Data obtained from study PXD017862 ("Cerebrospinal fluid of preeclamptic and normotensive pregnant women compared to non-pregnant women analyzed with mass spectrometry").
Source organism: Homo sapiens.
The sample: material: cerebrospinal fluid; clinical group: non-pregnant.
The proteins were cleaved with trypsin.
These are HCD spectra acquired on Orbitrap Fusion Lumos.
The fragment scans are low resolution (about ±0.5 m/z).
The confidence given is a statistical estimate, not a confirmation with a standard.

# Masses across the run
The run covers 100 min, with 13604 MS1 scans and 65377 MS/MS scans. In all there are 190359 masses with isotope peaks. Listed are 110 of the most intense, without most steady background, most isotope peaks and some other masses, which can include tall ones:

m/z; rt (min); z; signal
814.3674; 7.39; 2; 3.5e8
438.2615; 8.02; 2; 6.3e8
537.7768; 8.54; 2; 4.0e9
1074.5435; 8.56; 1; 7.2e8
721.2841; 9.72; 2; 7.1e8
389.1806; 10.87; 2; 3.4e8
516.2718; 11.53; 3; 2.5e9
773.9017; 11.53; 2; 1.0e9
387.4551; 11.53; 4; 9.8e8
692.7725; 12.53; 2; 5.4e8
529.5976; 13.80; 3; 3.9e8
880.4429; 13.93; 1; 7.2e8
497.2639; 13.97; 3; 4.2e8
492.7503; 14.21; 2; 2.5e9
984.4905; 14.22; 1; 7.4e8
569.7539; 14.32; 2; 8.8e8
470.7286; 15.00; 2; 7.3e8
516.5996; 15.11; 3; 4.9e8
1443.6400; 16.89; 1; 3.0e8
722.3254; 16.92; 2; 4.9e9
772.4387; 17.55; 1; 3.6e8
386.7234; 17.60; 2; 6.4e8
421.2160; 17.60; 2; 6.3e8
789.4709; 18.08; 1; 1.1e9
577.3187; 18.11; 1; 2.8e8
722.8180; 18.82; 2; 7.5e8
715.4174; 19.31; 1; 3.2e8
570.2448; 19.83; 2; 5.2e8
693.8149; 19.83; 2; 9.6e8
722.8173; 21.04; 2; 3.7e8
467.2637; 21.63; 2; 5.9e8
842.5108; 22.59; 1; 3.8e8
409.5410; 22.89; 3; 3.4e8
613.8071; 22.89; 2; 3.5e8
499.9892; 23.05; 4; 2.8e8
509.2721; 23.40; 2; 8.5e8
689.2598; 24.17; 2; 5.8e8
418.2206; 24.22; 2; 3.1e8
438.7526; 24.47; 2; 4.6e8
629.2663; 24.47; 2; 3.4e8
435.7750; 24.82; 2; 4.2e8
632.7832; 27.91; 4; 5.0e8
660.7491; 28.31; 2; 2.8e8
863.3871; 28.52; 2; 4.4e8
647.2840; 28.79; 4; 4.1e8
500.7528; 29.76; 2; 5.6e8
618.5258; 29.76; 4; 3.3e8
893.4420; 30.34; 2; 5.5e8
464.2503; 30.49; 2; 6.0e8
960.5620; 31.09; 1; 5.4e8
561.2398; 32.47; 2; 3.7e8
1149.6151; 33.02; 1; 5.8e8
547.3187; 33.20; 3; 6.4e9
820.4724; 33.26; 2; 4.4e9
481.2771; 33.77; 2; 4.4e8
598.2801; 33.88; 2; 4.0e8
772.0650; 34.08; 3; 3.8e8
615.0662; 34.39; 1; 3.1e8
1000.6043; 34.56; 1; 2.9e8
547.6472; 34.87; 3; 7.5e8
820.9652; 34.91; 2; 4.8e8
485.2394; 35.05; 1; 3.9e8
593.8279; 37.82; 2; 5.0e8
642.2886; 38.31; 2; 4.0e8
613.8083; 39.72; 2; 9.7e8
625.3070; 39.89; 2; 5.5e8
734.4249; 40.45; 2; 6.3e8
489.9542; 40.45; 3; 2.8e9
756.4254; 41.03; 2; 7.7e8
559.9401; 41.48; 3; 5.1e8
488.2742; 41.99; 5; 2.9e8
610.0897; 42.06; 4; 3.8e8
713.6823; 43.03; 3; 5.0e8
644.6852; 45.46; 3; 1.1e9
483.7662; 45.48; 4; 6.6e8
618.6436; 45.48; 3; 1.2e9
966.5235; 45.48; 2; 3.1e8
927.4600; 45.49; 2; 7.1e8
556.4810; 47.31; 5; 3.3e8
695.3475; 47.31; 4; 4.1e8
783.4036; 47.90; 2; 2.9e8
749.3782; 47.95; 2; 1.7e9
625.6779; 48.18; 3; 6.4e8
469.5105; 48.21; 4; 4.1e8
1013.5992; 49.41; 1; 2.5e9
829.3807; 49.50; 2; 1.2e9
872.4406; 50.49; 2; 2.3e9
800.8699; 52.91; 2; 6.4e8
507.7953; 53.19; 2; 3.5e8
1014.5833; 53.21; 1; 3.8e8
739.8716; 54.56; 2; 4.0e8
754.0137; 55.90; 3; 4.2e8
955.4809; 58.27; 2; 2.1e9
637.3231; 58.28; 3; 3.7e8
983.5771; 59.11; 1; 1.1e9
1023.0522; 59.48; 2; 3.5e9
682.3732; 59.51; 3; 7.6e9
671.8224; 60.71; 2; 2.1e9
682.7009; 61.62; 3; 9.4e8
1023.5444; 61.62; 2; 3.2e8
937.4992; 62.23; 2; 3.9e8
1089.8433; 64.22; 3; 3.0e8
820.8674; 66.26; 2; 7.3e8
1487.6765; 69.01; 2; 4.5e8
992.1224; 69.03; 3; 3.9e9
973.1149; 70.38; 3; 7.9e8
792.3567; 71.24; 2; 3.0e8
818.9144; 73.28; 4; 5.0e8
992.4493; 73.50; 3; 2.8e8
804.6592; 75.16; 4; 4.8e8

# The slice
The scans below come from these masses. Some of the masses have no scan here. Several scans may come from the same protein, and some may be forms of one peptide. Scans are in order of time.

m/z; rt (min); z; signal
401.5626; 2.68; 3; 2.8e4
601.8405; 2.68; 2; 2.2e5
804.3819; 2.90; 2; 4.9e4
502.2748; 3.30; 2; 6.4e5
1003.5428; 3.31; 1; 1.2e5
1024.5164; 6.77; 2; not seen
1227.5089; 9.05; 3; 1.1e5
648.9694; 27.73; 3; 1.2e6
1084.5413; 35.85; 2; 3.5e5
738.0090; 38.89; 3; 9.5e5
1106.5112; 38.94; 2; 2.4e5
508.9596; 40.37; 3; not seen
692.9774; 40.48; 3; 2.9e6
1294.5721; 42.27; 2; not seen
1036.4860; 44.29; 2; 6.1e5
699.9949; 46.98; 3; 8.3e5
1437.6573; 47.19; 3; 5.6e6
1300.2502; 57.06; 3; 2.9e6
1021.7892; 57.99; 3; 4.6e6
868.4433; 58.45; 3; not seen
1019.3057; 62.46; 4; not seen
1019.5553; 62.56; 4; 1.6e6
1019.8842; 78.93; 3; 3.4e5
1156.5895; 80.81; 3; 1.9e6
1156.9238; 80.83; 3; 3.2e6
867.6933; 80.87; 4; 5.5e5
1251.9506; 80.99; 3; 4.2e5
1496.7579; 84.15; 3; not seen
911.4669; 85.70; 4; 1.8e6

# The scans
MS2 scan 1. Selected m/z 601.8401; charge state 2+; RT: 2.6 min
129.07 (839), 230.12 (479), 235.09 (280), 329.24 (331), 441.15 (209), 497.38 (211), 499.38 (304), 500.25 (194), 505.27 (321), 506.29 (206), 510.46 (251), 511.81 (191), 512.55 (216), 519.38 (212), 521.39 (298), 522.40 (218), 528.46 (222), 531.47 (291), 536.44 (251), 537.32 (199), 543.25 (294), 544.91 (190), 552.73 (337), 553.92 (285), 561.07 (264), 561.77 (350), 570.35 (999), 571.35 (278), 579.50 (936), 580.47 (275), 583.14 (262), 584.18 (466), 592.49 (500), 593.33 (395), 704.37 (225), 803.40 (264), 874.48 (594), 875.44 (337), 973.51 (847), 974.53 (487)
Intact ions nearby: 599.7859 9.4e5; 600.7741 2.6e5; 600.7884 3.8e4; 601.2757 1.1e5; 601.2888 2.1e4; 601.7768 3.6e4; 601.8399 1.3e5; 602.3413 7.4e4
Plausible peptides: {"TKVAVDENKAK": "high"}
Interpreted peaks:
| m/z | ion |
|---|---|
| 129.07 | y1-H2O |
| 230.12 | b2 |
| 329.24 | b3 |
| 499.38 | b5 |
| 592.49 | precursor-H2O++ |
| 704.37 | y6 |
| 803.40 | y7 |
| 874.48 | y8 |
| 875.44 | y8 iso1 |
| 973.51 | y9 |
| 974.53 | y9 iso1 |

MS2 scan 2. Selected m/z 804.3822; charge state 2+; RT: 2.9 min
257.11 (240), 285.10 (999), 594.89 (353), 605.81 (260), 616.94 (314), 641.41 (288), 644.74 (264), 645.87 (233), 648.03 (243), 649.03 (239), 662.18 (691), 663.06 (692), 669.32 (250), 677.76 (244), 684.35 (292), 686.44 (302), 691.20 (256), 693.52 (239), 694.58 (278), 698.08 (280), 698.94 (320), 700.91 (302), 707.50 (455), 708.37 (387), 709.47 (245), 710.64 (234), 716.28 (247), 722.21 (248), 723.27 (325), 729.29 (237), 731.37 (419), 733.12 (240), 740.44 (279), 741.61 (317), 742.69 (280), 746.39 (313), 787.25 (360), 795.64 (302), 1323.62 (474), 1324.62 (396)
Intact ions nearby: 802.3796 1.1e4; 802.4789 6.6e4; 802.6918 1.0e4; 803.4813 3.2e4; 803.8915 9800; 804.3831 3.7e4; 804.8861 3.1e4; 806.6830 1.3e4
Plausible peptides: {"FHPQKEAENQ(deam)HNK": "very low", "FHPQKEAENQHN(deam)K": "very low", "FHPQKEAEN(deam)QHNK": "very low"}
Interpreted peaks under the best match:
| m/z | ion |
|---|---|
| 257.11 | a2 |
| 285.10 | b2 |
| 605.81 | b10++ |
| 641.41 | y5 |
| 662.18 | y11++ |
| 795.64 | precursor-H2O++ |
| 1323.62 | y11 |
| 1324.62 | y11 iso1 |

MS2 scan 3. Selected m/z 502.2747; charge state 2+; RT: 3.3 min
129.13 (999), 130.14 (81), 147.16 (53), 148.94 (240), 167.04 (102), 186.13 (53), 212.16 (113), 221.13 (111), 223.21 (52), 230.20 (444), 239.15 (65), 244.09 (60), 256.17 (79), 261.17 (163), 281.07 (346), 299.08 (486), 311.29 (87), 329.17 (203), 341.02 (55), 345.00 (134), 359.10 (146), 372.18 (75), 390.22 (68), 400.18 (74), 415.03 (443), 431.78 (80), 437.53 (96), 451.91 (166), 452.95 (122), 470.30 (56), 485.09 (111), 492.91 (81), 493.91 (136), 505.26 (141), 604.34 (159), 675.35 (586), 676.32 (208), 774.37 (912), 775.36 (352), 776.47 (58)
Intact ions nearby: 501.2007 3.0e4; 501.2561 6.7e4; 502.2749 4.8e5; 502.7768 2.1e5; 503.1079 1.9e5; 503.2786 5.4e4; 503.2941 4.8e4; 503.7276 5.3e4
Relative to scan 1, the neutral mass is about 199.13 Da lighter. The peaks in common include that scan's b2 and b3. Moved by the same mass: scan 1's y6 to 505.26 (y4 here), y7 to 604.34 (y5 here), y8 to 675.35 (y6 here), y9 to 774.37 (y7 here).
Plausible peptides: {"TKVAVDENK": "high"}
Interpreted peaks:
| m/z | ion |
|---|---|
| 129.13 | y1-H2O |
| 147.16 | y1 |
| 212.16 | b2-H2O |
| 230.20 | b2 |
| 261.17 | y2 |
| 311.29 | b3-H2O |
| 329.17 | b3 |
| 390.22 | y3 |
| 400.18 | b4 |
| 451.91 | y8++ |
| 505.26 | y4 |
| 604.34 | y5 |
| 675.35 | y6 |
| 676.32 | y6 iso1 |
| 774.37 | y7 |
| 775.36 | y7 iso1 |

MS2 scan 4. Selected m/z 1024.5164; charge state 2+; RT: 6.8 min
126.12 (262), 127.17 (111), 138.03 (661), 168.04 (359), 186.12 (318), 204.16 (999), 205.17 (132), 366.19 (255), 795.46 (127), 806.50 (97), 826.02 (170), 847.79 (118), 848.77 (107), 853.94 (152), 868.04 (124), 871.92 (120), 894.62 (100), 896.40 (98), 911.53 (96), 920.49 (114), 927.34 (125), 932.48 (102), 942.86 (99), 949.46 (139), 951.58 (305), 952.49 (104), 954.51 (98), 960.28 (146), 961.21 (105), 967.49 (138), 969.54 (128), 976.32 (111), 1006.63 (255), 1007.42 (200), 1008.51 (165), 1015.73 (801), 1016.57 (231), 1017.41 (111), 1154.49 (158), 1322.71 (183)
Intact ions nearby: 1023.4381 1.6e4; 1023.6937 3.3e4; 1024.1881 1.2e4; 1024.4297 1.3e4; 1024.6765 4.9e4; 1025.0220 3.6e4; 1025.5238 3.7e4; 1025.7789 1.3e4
Plausible peptides: {"EALKFHPQKEAENQHNK": "fairly high"}
Interpreted peaks:
| m/z | ion |
|---|---|
| 795.46 | a7 |
| 806.50 | b7-NH3 |
| 826.02 | b14++ |
| 868.04 | y14++ |
| 894.62 | b15++ |
| 951.58 | b8 |
| 952.49 | b8 iso1 |
| 960.28 | y16++ |
| 969.54 | y8 |
| 1015.73 | precursor-H2O++ |
| 1322.71 | y11 |

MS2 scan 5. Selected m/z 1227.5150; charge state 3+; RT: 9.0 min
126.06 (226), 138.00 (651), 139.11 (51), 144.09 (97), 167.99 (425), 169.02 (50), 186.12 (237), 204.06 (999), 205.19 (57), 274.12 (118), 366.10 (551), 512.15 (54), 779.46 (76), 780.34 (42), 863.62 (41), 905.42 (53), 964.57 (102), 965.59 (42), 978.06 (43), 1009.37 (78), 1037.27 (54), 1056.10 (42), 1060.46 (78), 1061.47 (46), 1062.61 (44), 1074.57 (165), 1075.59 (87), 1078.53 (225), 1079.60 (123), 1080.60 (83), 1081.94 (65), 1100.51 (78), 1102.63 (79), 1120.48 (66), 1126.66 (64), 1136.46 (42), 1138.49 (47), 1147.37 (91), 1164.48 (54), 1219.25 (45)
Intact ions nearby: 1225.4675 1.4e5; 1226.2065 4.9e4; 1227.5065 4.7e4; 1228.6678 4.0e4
Plausible peptides: none found

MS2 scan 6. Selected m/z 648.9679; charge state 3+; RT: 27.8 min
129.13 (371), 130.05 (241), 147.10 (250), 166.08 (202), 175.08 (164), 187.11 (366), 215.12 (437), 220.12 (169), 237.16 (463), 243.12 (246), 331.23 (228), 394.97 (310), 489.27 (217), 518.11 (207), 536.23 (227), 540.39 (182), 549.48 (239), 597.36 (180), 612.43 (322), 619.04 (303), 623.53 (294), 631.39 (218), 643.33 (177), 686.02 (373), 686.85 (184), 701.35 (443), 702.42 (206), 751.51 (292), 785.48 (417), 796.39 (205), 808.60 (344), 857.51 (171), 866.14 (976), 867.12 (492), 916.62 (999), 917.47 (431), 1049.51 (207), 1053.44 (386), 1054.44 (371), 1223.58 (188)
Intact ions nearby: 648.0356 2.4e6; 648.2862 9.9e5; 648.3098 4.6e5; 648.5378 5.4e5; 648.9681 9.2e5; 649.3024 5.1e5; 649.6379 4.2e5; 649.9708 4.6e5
Plausible peptides: {"ITDNMFCAGYKPDEGKR": "high"}
Interpreted peaks:
| m/z | ion |
|---|---|
| 175.08 | y1 |
| 187.11 | a2 |
| 215.12 | b2 |
| 489.27 | y4 |
| 612.43 | y11++ |
| 643.33 | precursor-H2O+++ |
| 686.02 | y12++ |
| 701.35 | y6 |
| 702.42 | y6 iso1 |
| 751.51 | y13++ |
| 808.60 | y14++ |
| 866.14 | y15++ |
| 916.62 | y16++ |
| 1049.51 | y9 |
| 1223.58 | y11 |

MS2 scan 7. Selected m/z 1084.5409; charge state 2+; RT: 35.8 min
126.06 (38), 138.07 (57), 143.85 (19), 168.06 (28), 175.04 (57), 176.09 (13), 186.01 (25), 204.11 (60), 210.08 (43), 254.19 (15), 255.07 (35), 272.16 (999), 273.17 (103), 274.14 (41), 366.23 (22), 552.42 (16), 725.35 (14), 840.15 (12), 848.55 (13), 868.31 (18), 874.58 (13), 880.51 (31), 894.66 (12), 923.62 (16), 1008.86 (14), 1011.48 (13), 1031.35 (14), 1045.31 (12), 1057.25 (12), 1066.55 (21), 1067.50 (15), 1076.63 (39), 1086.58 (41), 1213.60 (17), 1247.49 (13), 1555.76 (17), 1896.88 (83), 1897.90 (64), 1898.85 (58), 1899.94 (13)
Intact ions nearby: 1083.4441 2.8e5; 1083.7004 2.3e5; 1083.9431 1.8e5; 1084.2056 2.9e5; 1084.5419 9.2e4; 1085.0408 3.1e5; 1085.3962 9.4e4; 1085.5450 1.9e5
Plausible peptides: {"VAMHLVC(cam)PSRYEAAVPDPR": "low"}
Interpreted peaks:
| m/z | ion |
|---|---|
| 175.04 | y1 |
| 254.19 | y2-H2O |
| 255.07 | y2-NH3 |
| 272.16 | y2 |
| 725.35 | y7 |
| 880.51 | a8 |
| 1896.88 | b17 |
| 1897.90 | b17 iso1 |

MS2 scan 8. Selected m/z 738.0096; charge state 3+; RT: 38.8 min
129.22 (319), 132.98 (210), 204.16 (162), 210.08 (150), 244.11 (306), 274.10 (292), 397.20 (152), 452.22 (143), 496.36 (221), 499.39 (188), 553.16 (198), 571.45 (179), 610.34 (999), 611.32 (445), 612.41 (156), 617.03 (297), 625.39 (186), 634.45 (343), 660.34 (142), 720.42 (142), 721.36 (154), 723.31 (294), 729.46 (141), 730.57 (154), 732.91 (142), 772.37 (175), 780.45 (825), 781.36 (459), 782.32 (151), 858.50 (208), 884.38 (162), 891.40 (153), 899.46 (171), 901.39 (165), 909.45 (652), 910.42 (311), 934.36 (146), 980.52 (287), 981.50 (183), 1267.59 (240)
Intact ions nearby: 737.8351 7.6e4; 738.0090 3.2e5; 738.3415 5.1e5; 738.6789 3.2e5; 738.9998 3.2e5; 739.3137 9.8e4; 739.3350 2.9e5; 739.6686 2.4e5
Plausible peptides: {"DKLAAC(cam)LEGNC(cam)AEGLGTNYR": "high"}
Interpreted peaks:
| m/z | ion |
|---|---|
| 244.11 | b2 |
| 452.22 | y3 |
| 499.39 | b5 |
| 553.16 | y4 |
| 610.34 | y5 |
| 611.32 | y5 iso1 |
| 617.03 | b11++ |
| 723.31 | y6 |
| 772.37 | b7 |
| 780.45 | y7 |
| 781.36 | y7 iso1 |
| 891.40 | y8-H2O |
| 901.39 | b8 |
| 909.45 | y8 |
| 910.42 | y8 iso1 |
| 980.52 | y9 |
| 981.50 | y9 iso1 |

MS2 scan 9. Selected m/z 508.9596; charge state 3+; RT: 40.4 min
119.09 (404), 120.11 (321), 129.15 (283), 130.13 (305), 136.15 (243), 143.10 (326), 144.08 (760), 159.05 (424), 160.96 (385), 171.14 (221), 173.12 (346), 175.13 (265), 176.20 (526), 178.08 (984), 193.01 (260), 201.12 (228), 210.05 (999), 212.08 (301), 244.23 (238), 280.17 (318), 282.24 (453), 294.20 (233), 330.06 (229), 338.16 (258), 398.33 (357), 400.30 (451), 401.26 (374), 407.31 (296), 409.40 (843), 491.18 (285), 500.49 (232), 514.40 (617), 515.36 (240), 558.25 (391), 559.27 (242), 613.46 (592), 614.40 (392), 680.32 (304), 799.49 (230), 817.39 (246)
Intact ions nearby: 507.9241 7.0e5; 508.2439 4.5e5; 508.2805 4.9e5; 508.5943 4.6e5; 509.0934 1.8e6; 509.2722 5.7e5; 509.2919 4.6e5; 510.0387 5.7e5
Plausible peptides: {"Q(deam)VN(deam)GLVLSVVLPER": "medium"}
Interpreted peaks:
| m/z | ion |
|---|---|
| 175.13 | y1 |
| 398.33 | b8-H2O++ |
| 400.30 | y7++ |
| 401.26 | y3 or b4 |
| 407.31 | b8++ |
| 514.40 | y4 |
| 515.36 | y4 iso1 |
| 613.46 | y5 |
| 799.49 | y7 |

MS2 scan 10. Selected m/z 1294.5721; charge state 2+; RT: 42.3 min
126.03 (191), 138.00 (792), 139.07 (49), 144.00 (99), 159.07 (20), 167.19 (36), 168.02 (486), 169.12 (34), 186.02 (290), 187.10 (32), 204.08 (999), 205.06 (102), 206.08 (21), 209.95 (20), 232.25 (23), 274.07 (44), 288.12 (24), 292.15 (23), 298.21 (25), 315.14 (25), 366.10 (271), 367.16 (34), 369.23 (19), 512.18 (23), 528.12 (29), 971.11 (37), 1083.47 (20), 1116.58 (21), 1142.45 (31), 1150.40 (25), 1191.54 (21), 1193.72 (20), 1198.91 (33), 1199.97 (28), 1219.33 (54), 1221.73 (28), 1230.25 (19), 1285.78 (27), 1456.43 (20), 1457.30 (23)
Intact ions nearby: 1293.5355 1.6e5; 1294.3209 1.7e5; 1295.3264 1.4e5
Plausible peptides: {"HGSSSGSSSRYGQHGSGSRQ(deam)SSGHGR": "low", "HGSSSGSSSRYGQ(deam)HGSGSRQSSGHGR": "very low", "HGSSSGSSSRYGQHGSGSRQSSGHGR as its M+1 isotope": "very low"}
Interpreted peaks under the best match:
| m/z | ion |
|---|---|
| 167.19 | a2 |
| 232.25 | y2 |
| 1116.58 | y11 |
| 1150.40 | b12 |
| 1285.78 | precursor-H2O++ |

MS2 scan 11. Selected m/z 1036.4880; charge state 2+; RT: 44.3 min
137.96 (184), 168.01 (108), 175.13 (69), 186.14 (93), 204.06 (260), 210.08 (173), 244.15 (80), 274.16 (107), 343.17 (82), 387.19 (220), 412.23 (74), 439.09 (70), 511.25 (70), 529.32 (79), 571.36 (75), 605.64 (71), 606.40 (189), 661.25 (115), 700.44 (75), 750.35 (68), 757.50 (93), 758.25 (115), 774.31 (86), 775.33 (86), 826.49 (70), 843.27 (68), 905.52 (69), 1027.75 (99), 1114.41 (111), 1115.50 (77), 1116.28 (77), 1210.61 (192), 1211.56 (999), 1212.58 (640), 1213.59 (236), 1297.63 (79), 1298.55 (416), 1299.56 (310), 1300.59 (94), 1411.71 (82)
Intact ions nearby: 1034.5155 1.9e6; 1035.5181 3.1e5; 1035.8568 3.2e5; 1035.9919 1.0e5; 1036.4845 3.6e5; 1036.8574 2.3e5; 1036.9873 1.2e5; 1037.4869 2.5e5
Plausible peptides: {"SEGSSVNLSPPLEQ(deam)C(cam)VPDR": "fairly high"}
Interpreted peaks:
| m/z | ion |
|---|---|
| 175.13 | y1 |
| 274.16 | b3 |
| 343.17 | b4-H2O |
| 387.19 | y3 |
| 529.32 | b6-H2O |
| 606.40 | y10++ |
| 661.25 | b7 |
| 758.25 | y6-NH3 |
| 774.31 | b8 |
| 775.33 | y6 |
| 843.27 | b9-H2O |
| 1027.75 | precursor-H2O++ |
| 1114.41 | y9 |
| 1115.50 | y9 iso1 |
| 1211.56 | y10 |
| 1212.58 | y10 iso1 |
| 1297.63 | b13 |
| 1298.55 | y11 |
| 1299.56 | y11 iso1 |
| 1411.71 | y12 |

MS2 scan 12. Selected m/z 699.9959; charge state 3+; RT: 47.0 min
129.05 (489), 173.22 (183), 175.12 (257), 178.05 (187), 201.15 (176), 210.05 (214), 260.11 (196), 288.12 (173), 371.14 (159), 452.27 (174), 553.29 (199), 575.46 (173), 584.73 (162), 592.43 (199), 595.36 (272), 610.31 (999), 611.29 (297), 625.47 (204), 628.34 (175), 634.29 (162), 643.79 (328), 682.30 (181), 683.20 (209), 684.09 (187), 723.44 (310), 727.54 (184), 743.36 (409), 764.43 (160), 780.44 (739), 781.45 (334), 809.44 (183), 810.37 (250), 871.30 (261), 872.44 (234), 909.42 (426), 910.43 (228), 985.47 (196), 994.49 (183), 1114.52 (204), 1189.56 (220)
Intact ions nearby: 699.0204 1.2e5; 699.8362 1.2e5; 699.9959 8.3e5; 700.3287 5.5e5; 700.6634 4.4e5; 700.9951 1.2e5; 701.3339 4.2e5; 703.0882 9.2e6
Compared with scan 8, the neutral mass is about 114.04 Da lighter. Recurring here: that scan's y3, y4, y5, y6, y7 and y8.
Plausible peptides: {"DKLAACLEGNCAEGLGTNYR": "fairly high"}
Interpreted peaks:
| m/z | ion |
|---|---|
| 175.12 | y1 |
| 452.27 | y3 |
| 553.29 | y4 |
| 595.36 | b12++ |
| 610.31 | y5 |
| 611.29 | y5 iso1 |
| 723.44 | y6 |
| 764.43 | b16-H2O++ |
| 780.44 | y7 |
| 781.45 | y7 iso1 |
| 871.30 | y17++ |
| 909.42 | y8 |
| 910.43 | y8 iso1 |
| 1189.56 | b12 |

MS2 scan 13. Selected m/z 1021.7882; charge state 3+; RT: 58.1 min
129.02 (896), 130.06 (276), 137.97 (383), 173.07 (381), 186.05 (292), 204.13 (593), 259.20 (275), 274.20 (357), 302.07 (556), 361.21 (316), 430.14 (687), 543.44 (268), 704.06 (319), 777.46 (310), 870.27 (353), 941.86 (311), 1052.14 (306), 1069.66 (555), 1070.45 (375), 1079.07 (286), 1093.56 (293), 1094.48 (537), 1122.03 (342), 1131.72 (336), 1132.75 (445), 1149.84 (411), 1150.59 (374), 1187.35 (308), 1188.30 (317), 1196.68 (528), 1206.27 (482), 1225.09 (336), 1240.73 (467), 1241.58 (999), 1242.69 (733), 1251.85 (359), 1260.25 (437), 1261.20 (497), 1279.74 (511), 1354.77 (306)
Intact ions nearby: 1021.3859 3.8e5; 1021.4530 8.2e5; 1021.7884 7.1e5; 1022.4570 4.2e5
Plausible peptides: {"DGEQIEQEEDDEKYIFSDDSSQ(deam)LTIK as its M+1 isotope": "fairly high"}
Interpreted peaks:
| m/z | ion |
|---|---|
| 129.02 | y1-H2O |
| 173.07 | b2 |
| 274.20 | a3 |
| 302.07 | b3 |
| 361.21 | y3 |
| 430.14 | b4 |
| 543.44 | y14-H2O+++ or b5 |
| 777.46 | y7 |
| 1094.48 | y10 |
| 1241.58 | y11 |
| 1242.69 | y11 iso1 |
| 1354.77 | y12 |

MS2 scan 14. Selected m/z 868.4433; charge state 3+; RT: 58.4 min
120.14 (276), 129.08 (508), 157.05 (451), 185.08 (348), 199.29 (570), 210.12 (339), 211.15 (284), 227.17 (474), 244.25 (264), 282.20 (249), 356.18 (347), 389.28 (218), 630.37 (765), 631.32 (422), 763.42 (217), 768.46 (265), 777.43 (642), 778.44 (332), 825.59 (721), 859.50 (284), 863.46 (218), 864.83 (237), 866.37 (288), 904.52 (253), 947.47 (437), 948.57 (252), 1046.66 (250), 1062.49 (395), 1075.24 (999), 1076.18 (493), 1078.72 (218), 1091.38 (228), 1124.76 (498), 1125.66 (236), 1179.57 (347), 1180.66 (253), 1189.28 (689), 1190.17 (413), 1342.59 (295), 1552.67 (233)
Plausible peptides: {"LLEVGSERPVSC(cam)TLDGLFPASEAR": "fairly high"}
Interpreted peaks:
| m/z | ion |
|---|---|
| 120.14 | imm F |
| 157.05 | y1-H2O |
| 199.29 | a2 |
| 227.17 | b2 |
| 356.18 | b3 |
| 389.28 | y7++ |
| 630.37 | y6 |
| 777.43 | y7 |
| 778.44 | y7 iso1 |
| 866.37 | b8-H2O |
| 947.47 | y9 |
| 948.57 | y9 iso1 |
| 1046.66 | y19++ |
| 1062.49 | y10 |
| 1075.24 | y20++ |
| 1124.76 | y21++ |
| 1179.57 | b22++ |
| 1189.28 | y22++ |

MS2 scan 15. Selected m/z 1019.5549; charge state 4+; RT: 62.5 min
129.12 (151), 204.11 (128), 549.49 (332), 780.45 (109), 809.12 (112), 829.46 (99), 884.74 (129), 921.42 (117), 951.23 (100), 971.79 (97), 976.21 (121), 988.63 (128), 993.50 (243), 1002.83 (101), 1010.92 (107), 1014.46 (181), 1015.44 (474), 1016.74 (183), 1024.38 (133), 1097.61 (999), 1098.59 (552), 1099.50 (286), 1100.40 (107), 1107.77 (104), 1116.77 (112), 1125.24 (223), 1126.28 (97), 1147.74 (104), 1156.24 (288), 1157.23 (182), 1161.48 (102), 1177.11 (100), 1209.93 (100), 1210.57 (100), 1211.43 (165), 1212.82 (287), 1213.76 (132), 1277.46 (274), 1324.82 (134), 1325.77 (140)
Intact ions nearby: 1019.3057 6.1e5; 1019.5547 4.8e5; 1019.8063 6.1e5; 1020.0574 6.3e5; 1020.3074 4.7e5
Plausible peptides: {"VTGWGNLKETWTANVGKGQPSVLQVVNLPIVERPVC(cam)K as its M+1 isotope": "very low"}
Interpreted peaks:
| m/z | ion |
|---|---|
| 129.12 | y1-H2O |
| 549.49 | y9++ |
| 809.12 | b23+++ |
| 829.46 | b15++ |
| 884.74 | b25+++ |
| 993.50 | b28+++ |
| 1014.46 | b19++ |
| 1024.38 | y18++ |
| 1097.61 | y9 |
| 1098.59 | y9 iso1 |
| 1107.77 | y20-H2O++ |
| 1116.77 | y20++ |
| 1156.24 | b22++ |
| 1210.57 | y10 |
| 1212.82 | b23++ |
| 1324.82 | y11 |

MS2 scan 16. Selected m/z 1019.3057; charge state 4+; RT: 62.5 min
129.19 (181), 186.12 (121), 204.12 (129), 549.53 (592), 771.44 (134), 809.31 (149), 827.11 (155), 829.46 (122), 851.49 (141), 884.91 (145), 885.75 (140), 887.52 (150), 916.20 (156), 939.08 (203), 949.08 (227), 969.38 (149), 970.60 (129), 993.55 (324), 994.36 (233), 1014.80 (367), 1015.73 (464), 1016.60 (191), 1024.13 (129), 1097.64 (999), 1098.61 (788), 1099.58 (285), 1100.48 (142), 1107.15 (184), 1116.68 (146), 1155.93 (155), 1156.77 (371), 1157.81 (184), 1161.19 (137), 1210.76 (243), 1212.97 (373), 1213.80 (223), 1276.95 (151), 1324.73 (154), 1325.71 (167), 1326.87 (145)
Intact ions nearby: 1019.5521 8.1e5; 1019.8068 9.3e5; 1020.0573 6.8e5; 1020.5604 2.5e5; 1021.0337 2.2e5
Plausible peptides: {"VTGWGNLKETWTANVGKGQPSVLQVVNLPIVERPVC(cam)K": "fairly high"}
Interpreted peaks:
| m/z | ion |
|---|---|
| 129.19 | y1-H2O |
| 549.53 | y9++ |
| 771.44 | y6-NH3 or b22+++ |
| 829.46 | b15++ |
| 851.49 | b24+++ |
| 887.52 | y7 |
| 993.55 | b28+++ |
| 1024.13 | y18++ |
| 1097.64 | y9 |
| 1098.61 | y9 iso1 |
| 1116.68 | y20++ or y30+++ |
| 1155.93 | b22++ |
| 1210.76 | y10 |
| 1212.97 | b23++ |
| 1276.95 | b24++ |
| 1324.73 | y11 |

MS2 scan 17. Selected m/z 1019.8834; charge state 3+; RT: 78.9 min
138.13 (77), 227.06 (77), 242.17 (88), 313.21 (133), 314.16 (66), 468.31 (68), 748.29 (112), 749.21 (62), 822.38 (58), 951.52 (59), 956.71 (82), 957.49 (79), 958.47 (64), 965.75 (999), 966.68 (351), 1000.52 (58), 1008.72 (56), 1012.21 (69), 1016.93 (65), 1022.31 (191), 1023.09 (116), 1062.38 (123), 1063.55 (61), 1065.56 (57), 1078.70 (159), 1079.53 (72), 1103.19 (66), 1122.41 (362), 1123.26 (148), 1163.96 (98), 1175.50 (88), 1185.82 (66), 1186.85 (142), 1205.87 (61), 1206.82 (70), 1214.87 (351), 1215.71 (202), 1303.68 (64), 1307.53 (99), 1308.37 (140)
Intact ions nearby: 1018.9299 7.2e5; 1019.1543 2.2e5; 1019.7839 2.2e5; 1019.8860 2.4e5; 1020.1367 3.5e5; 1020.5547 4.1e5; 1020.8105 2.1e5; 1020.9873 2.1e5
Plausible peptides: {"LQAMWGQSLLPPVSTSFTTGGLRIPFPR": "fairly high"}
Interpreted peaks:
| m/z | ion |
|---|---|
| 242.17 | b2 |
| 313.21 | b3 |
| 956.71 | y18-H2O++ |
| 965.75 | y18++ |
| 1022.31 | y19++ |
| 1078.70 | y20++ |
| 1122.41 | y21++ |
| 1205.87 | y23-H2O++ |
| 1214.87 | y11 or y23++ |
| 1307.53 | y24++ |

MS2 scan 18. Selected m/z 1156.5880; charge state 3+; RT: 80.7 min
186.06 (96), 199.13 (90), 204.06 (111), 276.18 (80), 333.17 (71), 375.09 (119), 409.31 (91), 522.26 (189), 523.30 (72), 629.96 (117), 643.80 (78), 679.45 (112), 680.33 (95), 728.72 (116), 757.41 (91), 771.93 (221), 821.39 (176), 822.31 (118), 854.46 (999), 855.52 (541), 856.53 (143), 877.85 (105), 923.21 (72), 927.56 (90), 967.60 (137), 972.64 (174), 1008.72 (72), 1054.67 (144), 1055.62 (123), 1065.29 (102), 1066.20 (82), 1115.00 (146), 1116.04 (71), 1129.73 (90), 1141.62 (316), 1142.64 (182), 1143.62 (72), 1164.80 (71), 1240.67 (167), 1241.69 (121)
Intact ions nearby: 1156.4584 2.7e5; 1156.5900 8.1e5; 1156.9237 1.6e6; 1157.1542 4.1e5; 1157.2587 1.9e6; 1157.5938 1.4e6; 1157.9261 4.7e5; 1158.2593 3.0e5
Plausible peptides: {"NAPTPQEFREGEDAVIVC(cam)DVVSSLPPTIIWK": "fairly high"}
Interpreted peaks:
| m/z | ion |
|---|---|
| 186.06 | b2 |
| 333.17 | y2 |
| 757.41 | y6 |
| 771.93 | b14++ |
| 821.39 | b15++ |
| 854.46 | y7 |
| 855.52 | y7 iso1 |
| 877.85 | b16++ |
| 927.56 | b17++ |
| 967.60 | y8 |
| 1054.67 | y9 |
| 1055.62 | y9 iso1 |
| 1065.29 | b19++ |
| 1115.00 | b20++ |
| 1141.62 | y10 |
| 1142.64 | y10 iso1 |
| 1240.67 | y11 |
| 1241.69 | y11 iso1 |

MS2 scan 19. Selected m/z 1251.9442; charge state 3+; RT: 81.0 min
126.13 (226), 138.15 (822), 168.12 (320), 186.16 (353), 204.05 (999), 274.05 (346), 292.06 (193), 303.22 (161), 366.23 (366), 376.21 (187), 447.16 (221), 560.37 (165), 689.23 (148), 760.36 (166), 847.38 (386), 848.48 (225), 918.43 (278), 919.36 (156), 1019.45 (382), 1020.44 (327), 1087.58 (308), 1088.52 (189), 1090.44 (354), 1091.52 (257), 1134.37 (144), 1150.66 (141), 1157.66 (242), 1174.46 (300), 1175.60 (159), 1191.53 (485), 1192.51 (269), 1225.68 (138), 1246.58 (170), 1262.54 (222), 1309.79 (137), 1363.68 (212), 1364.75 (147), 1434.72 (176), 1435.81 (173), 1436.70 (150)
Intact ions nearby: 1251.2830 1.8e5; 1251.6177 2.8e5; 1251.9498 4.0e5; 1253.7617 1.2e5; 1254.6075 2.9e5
Plausible peptides: {"VYLALGDQ(deam)NLSPDVTLEGDAFVATATATASAEQEGAR as its M+1 isotope": "fairly high"}
Interpreted peaks:
| m/z | ion |
|---|---|
| 303.22 | y3 |
| 376.21 | b3 |
| 447.16 | b4 |
| 560.37 | b5 |
| 689.23 | y6 |
| 760.36 | y7 |
| 847.38 | y8 |
| 848.48 | y8 iso1 |
| 918.43 | y9 |
| 919.36 | y9 iso1 |
| 1019.45 | y10 |
| 1090.44 | y11 |
| 1091.52 | y11 iso1 |
| 1134.37 | y23++ |
| 1191.53 | y12 |
| 1192.51 | y12 iso1 |
| 1246.58 | b24++ |
| 1262.54 | y13 |
| 1363.68 | y14 |
| 1364.75 | y14 iso1 |
| 1434.72 | y15 |
| 1435.81 | y15 iso1 |

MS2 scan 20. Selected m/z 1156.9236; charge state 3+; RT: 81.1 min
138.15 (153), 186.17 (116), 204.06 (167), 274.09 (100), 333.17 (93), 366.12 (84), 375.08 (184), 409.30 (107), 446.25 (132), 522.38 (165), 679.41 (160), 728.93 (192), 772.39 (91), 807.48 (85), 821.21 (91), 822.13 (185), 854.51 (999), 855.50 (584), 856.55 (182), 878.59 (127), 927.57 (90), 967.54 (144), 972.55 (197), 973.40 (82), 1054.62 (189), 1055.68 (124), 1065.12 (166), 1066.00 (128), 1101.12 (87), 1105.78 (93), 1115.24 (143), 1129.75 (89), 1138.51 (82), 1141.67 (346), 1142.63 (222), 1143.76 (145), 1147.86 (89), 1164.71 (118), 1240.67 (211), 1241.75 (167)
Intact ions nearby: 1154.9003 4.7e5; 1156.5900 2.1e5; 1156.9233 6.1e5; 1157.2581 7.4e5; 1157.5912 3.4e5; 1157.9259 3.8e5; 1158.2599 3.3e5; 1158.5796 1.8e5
Plausible peptides: {"NAPTPQEFREGEDAVIVC(cam)DVVSSLPPTIIWK as its M+1 isotope": "fairly high"}
Interpreted peaks:
| m/z | ion |
|---|---|
| 186.17 | b2 |
| 333.17 | y2 |
| 366.12 | b4-H2O |
| 446.25 | y3 |
| 821.21 | b15++ |
| 854.51 | y7 |
| 855.50 | y7 iso1 |
| 927.57 | b17++ |
| 967.54 | y8 |
| 1054.62 | y9 |
| 1055.68 | y9 iso1 |
| 1065.12 | b19++ |
| 1141.67 | y10 |
| 1142.63 | y10 iso1 |
| 1240.67 | y11 |
| 1241.75 | y11 iso1 |

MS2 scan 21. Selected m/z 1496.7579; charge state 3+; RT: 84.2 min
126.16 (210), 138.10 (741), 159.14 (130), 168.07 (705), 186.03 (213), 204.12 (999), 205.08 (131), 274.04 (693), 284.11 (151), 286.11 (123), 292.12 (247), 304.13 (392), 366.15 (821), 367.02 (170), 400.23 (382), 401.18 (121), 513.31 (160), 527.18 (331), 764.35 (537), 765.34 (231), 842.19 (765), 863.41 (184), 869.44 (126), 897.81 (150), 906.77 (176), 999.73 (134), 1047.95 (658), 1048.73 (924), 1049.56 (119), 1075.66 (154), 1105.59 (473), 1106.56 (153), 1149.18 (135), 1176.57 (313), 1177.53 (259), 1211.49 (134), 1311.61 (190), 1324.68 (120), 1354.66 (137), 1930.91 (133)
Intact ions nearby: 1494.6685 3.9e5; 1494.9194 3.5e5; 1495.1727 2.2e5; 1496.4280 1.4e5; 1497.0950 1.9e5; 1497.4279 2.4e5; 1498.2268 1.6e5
Plausible peptides: {"WVNLPEESLLRPAYVVPWQDPWEPFYVAGGKVPTFDER as its M+1 isotope": "fairly high"}
Interpreted peaks:
| m/z | ion |
|---|---|
| 159.14 | imm W |
| 284.11 | y4++ |
| 286.11 | b2 or y2-H2O |
| 304.13 | y2 |
| 400.23 | b3 |
| 513.31 | b4 |
| 764.35 | y6 |
| 765.34 | y6 iso1 |
| 842.19 | y21+++ or y15++ |
| 863.41 | y7 |
| 999.73 | y17++ |
| 1047.95 | y18++ |
| 1048.73 | y9 |
| 1049.56 | y9 iso1 |
| 1075.66 | b18++ |
| 1105.59 | y10 |
| 1106.56 | y10 iso1 |
| 1176.57 | y11 |
| 1177.53 | y11 iso1 |
| 1311.61 | y22++ |
| 1930.91 | y33-NH3++ or y33-H2O++ |

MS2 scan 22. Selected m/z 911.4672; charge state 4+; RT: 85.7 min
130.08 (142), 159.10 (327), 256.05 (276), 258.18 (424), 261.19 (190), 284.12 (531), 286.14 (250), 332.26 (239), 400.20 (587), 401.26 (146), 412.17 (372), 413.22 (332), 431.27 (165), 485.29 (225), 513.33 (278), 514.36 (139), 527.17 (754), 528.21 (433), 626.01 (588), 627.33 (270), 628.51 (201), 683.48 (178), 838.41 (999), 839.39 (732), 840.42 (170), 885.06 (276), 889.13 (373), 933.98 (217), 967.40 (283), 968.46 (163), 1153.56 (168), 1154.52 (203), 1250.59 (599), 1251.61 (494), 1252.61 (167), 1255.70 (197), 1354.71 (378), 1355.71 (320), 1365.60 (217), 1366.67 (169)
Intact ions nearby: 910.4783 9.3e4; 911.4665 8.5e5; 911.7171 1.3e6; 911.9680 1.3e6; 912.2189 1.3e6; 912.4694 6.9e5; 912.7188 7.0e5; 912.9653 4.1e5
Plausible peptides: {"WVNLPEESLLRPAYVVPWQDPWEPFYVAGGK": "fairly high"}
Interpreted peaks:
| m/z | ion |
|---|---|
| 130.08 | y1-NH3 |
| 159.10 | imm W |
| 258.18 | a2 |
| 261.19 | y3 |
| 286.14 | b2 |
| 332.26 | y4 |
| 400.20 | b3 |
| 401.26 | b3 iso1 |
| 431.27 | y5 |
| 485.29 | a4 |
| 513.33 | b4 |
| 626.01 | y11++ |
| 683.48 | y12++ |
| 838.41 | y8 |
| 889.13 | y15++ |
| 933.98 | b16++ |
| 967.40 | y9 |
| 968.46 | y9 iso1 |
| 1153.56 | y10 |
| 1250.59 | y11 |
| 1251.61 | y11 iso1 |
| 1365.60 | y12 |
| 1366.67 | y12 iso1 |

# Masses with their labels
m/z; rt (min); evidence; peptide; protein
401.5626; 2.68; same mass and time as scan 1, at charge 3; TKVAVDENKAK; ECRG4
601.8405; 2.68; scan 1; TKVAVDENKAK; ECRG4
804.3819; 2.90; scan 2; FHPQKEAENQ(deam)HNK (only a guess); B4GAT1, if the peptide is right
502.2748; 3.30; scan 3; TKVAVDENK; ECRG4
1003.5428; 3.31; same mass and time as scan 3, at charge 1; TKVAVDENK; ECRG4
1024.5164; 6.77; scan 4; EALKFHPQKEAENQHNK; B4GAT1
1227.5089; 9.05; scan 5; no label; -
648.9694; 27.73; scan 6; ITDNMFCAGYKPDEGKR; F2
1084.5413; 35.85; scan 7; VAMHLVC(cam)PSRYEAAVPDPR (uncertain); B4GAT1, if the peptide is right
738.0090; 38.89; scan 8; DKLAAC(cam)LEGNC(cam)AEGLGTNYR; F2
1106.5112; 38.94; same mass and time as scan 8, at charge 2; DKLAAC(cam)LEGNC(cam)AEGLGTNYR; F2
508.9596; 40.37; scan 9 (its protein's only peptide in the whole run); Q(deam)VN(deam)GLVLSVVLPER (uncertain); ADGRF4, if the peptide is right (rests on one peptide)
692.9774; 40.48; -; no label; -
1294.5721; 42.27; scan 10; HGSSSGSSSRYGQHGSGSRQ(deam)SSGHGR (only a guess); HRNR, a contaminant, if the peptide is right
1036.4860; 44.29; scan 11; SEGSSVNLSPPLEQ(deam)C(cam)VPDR; F2
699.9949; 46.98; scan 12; DKLAACLEGNCAEGLGTNYR; F2
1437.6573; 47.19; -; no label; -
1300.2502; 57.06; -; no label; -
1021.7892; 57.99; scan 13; DGEQIEQEEDDEKYIFSDDSSQ(deam)LTIK as its M+1 isotope; NCAM1
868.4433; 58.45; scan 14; LLEVGSERPVSC(cam)TLDGLFPASEAR; ICAM5
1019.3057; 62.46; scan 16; VTGWGNLKETWTANVGKGQPSVLQVVNLPIVERPVC(cam)K; F2
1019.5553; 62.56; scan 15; VTGWGNLKETWTANVGKGQPSVLQVVNLPIVERPVC(cam)K as its M+1 isotope (only a guess); F2, if the peptide is right
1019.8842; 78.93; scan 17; LQAMWGQSLLPPVSTSFTTGGLRIPFPR; TNXB
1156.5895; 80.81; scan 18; NAPTPQEFREGEDAVIVC(cam)DVVSSLPPTIIWK; NCAM1
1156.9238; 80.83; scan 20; NAPTPQEFREGEDAVIVC(cam)DVVSSLPPTIIWK as its M+1 isotope; NCAM1
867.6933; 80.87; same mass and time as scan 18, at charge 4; NAPTPQEFREGEDAVIVC(cam)DVVSSLPPTIIWK; NCAM1
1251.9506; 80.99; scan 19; VYLALGDQ(deam)NLSPDVTLEGDAFVATATATASAEQEGAR as its M+1 isotope; ICAM5
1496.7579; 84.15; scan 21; WVNLPEESLLRPAYVVPWQDPWEPFYVAGGKVPTFDER as its M+1 isotope; B4GAT1
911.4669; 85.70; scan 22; WVNLPEESLLRPAYVVPWQDPWEPFYVAGGK; B4GAT1

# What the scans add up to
- Scans 1 and 3: 2 peptides of Augurin (ECRG4, Q9H1Z8). These scans cover residues 49-59 of its 148 residues.
- Scans 4, 21 and 22: 3 peptides of Beta-1,4-glucuronyltransferase 1 (B4GAT1, O43505). These scans cover residues 304-341 and 378-394 of its 415 residues. Scans 2 and 7 may belong here too.
- Scans 6, 8, 11, 12 and 16: 4 peptides of Prothrombin (F2, P00734). These scans cover residues 98-117, 199-217, 501-537 and 544-560 of its 622 residues. Scan 15 may belong here too.
- Scans 13, 18 and 20: 2 peptides of Neural cell adhesion molecule 1 (NCAM1, P13591). These scans cover residues 122-152 and 250-275 of its 858 residues.
- Scans 14 and 19: 2 peptides of Intercellular adhesion molecule 5 (ICAM5, Q9UMF0). These scans cover residues 238-298 of its 924 residues.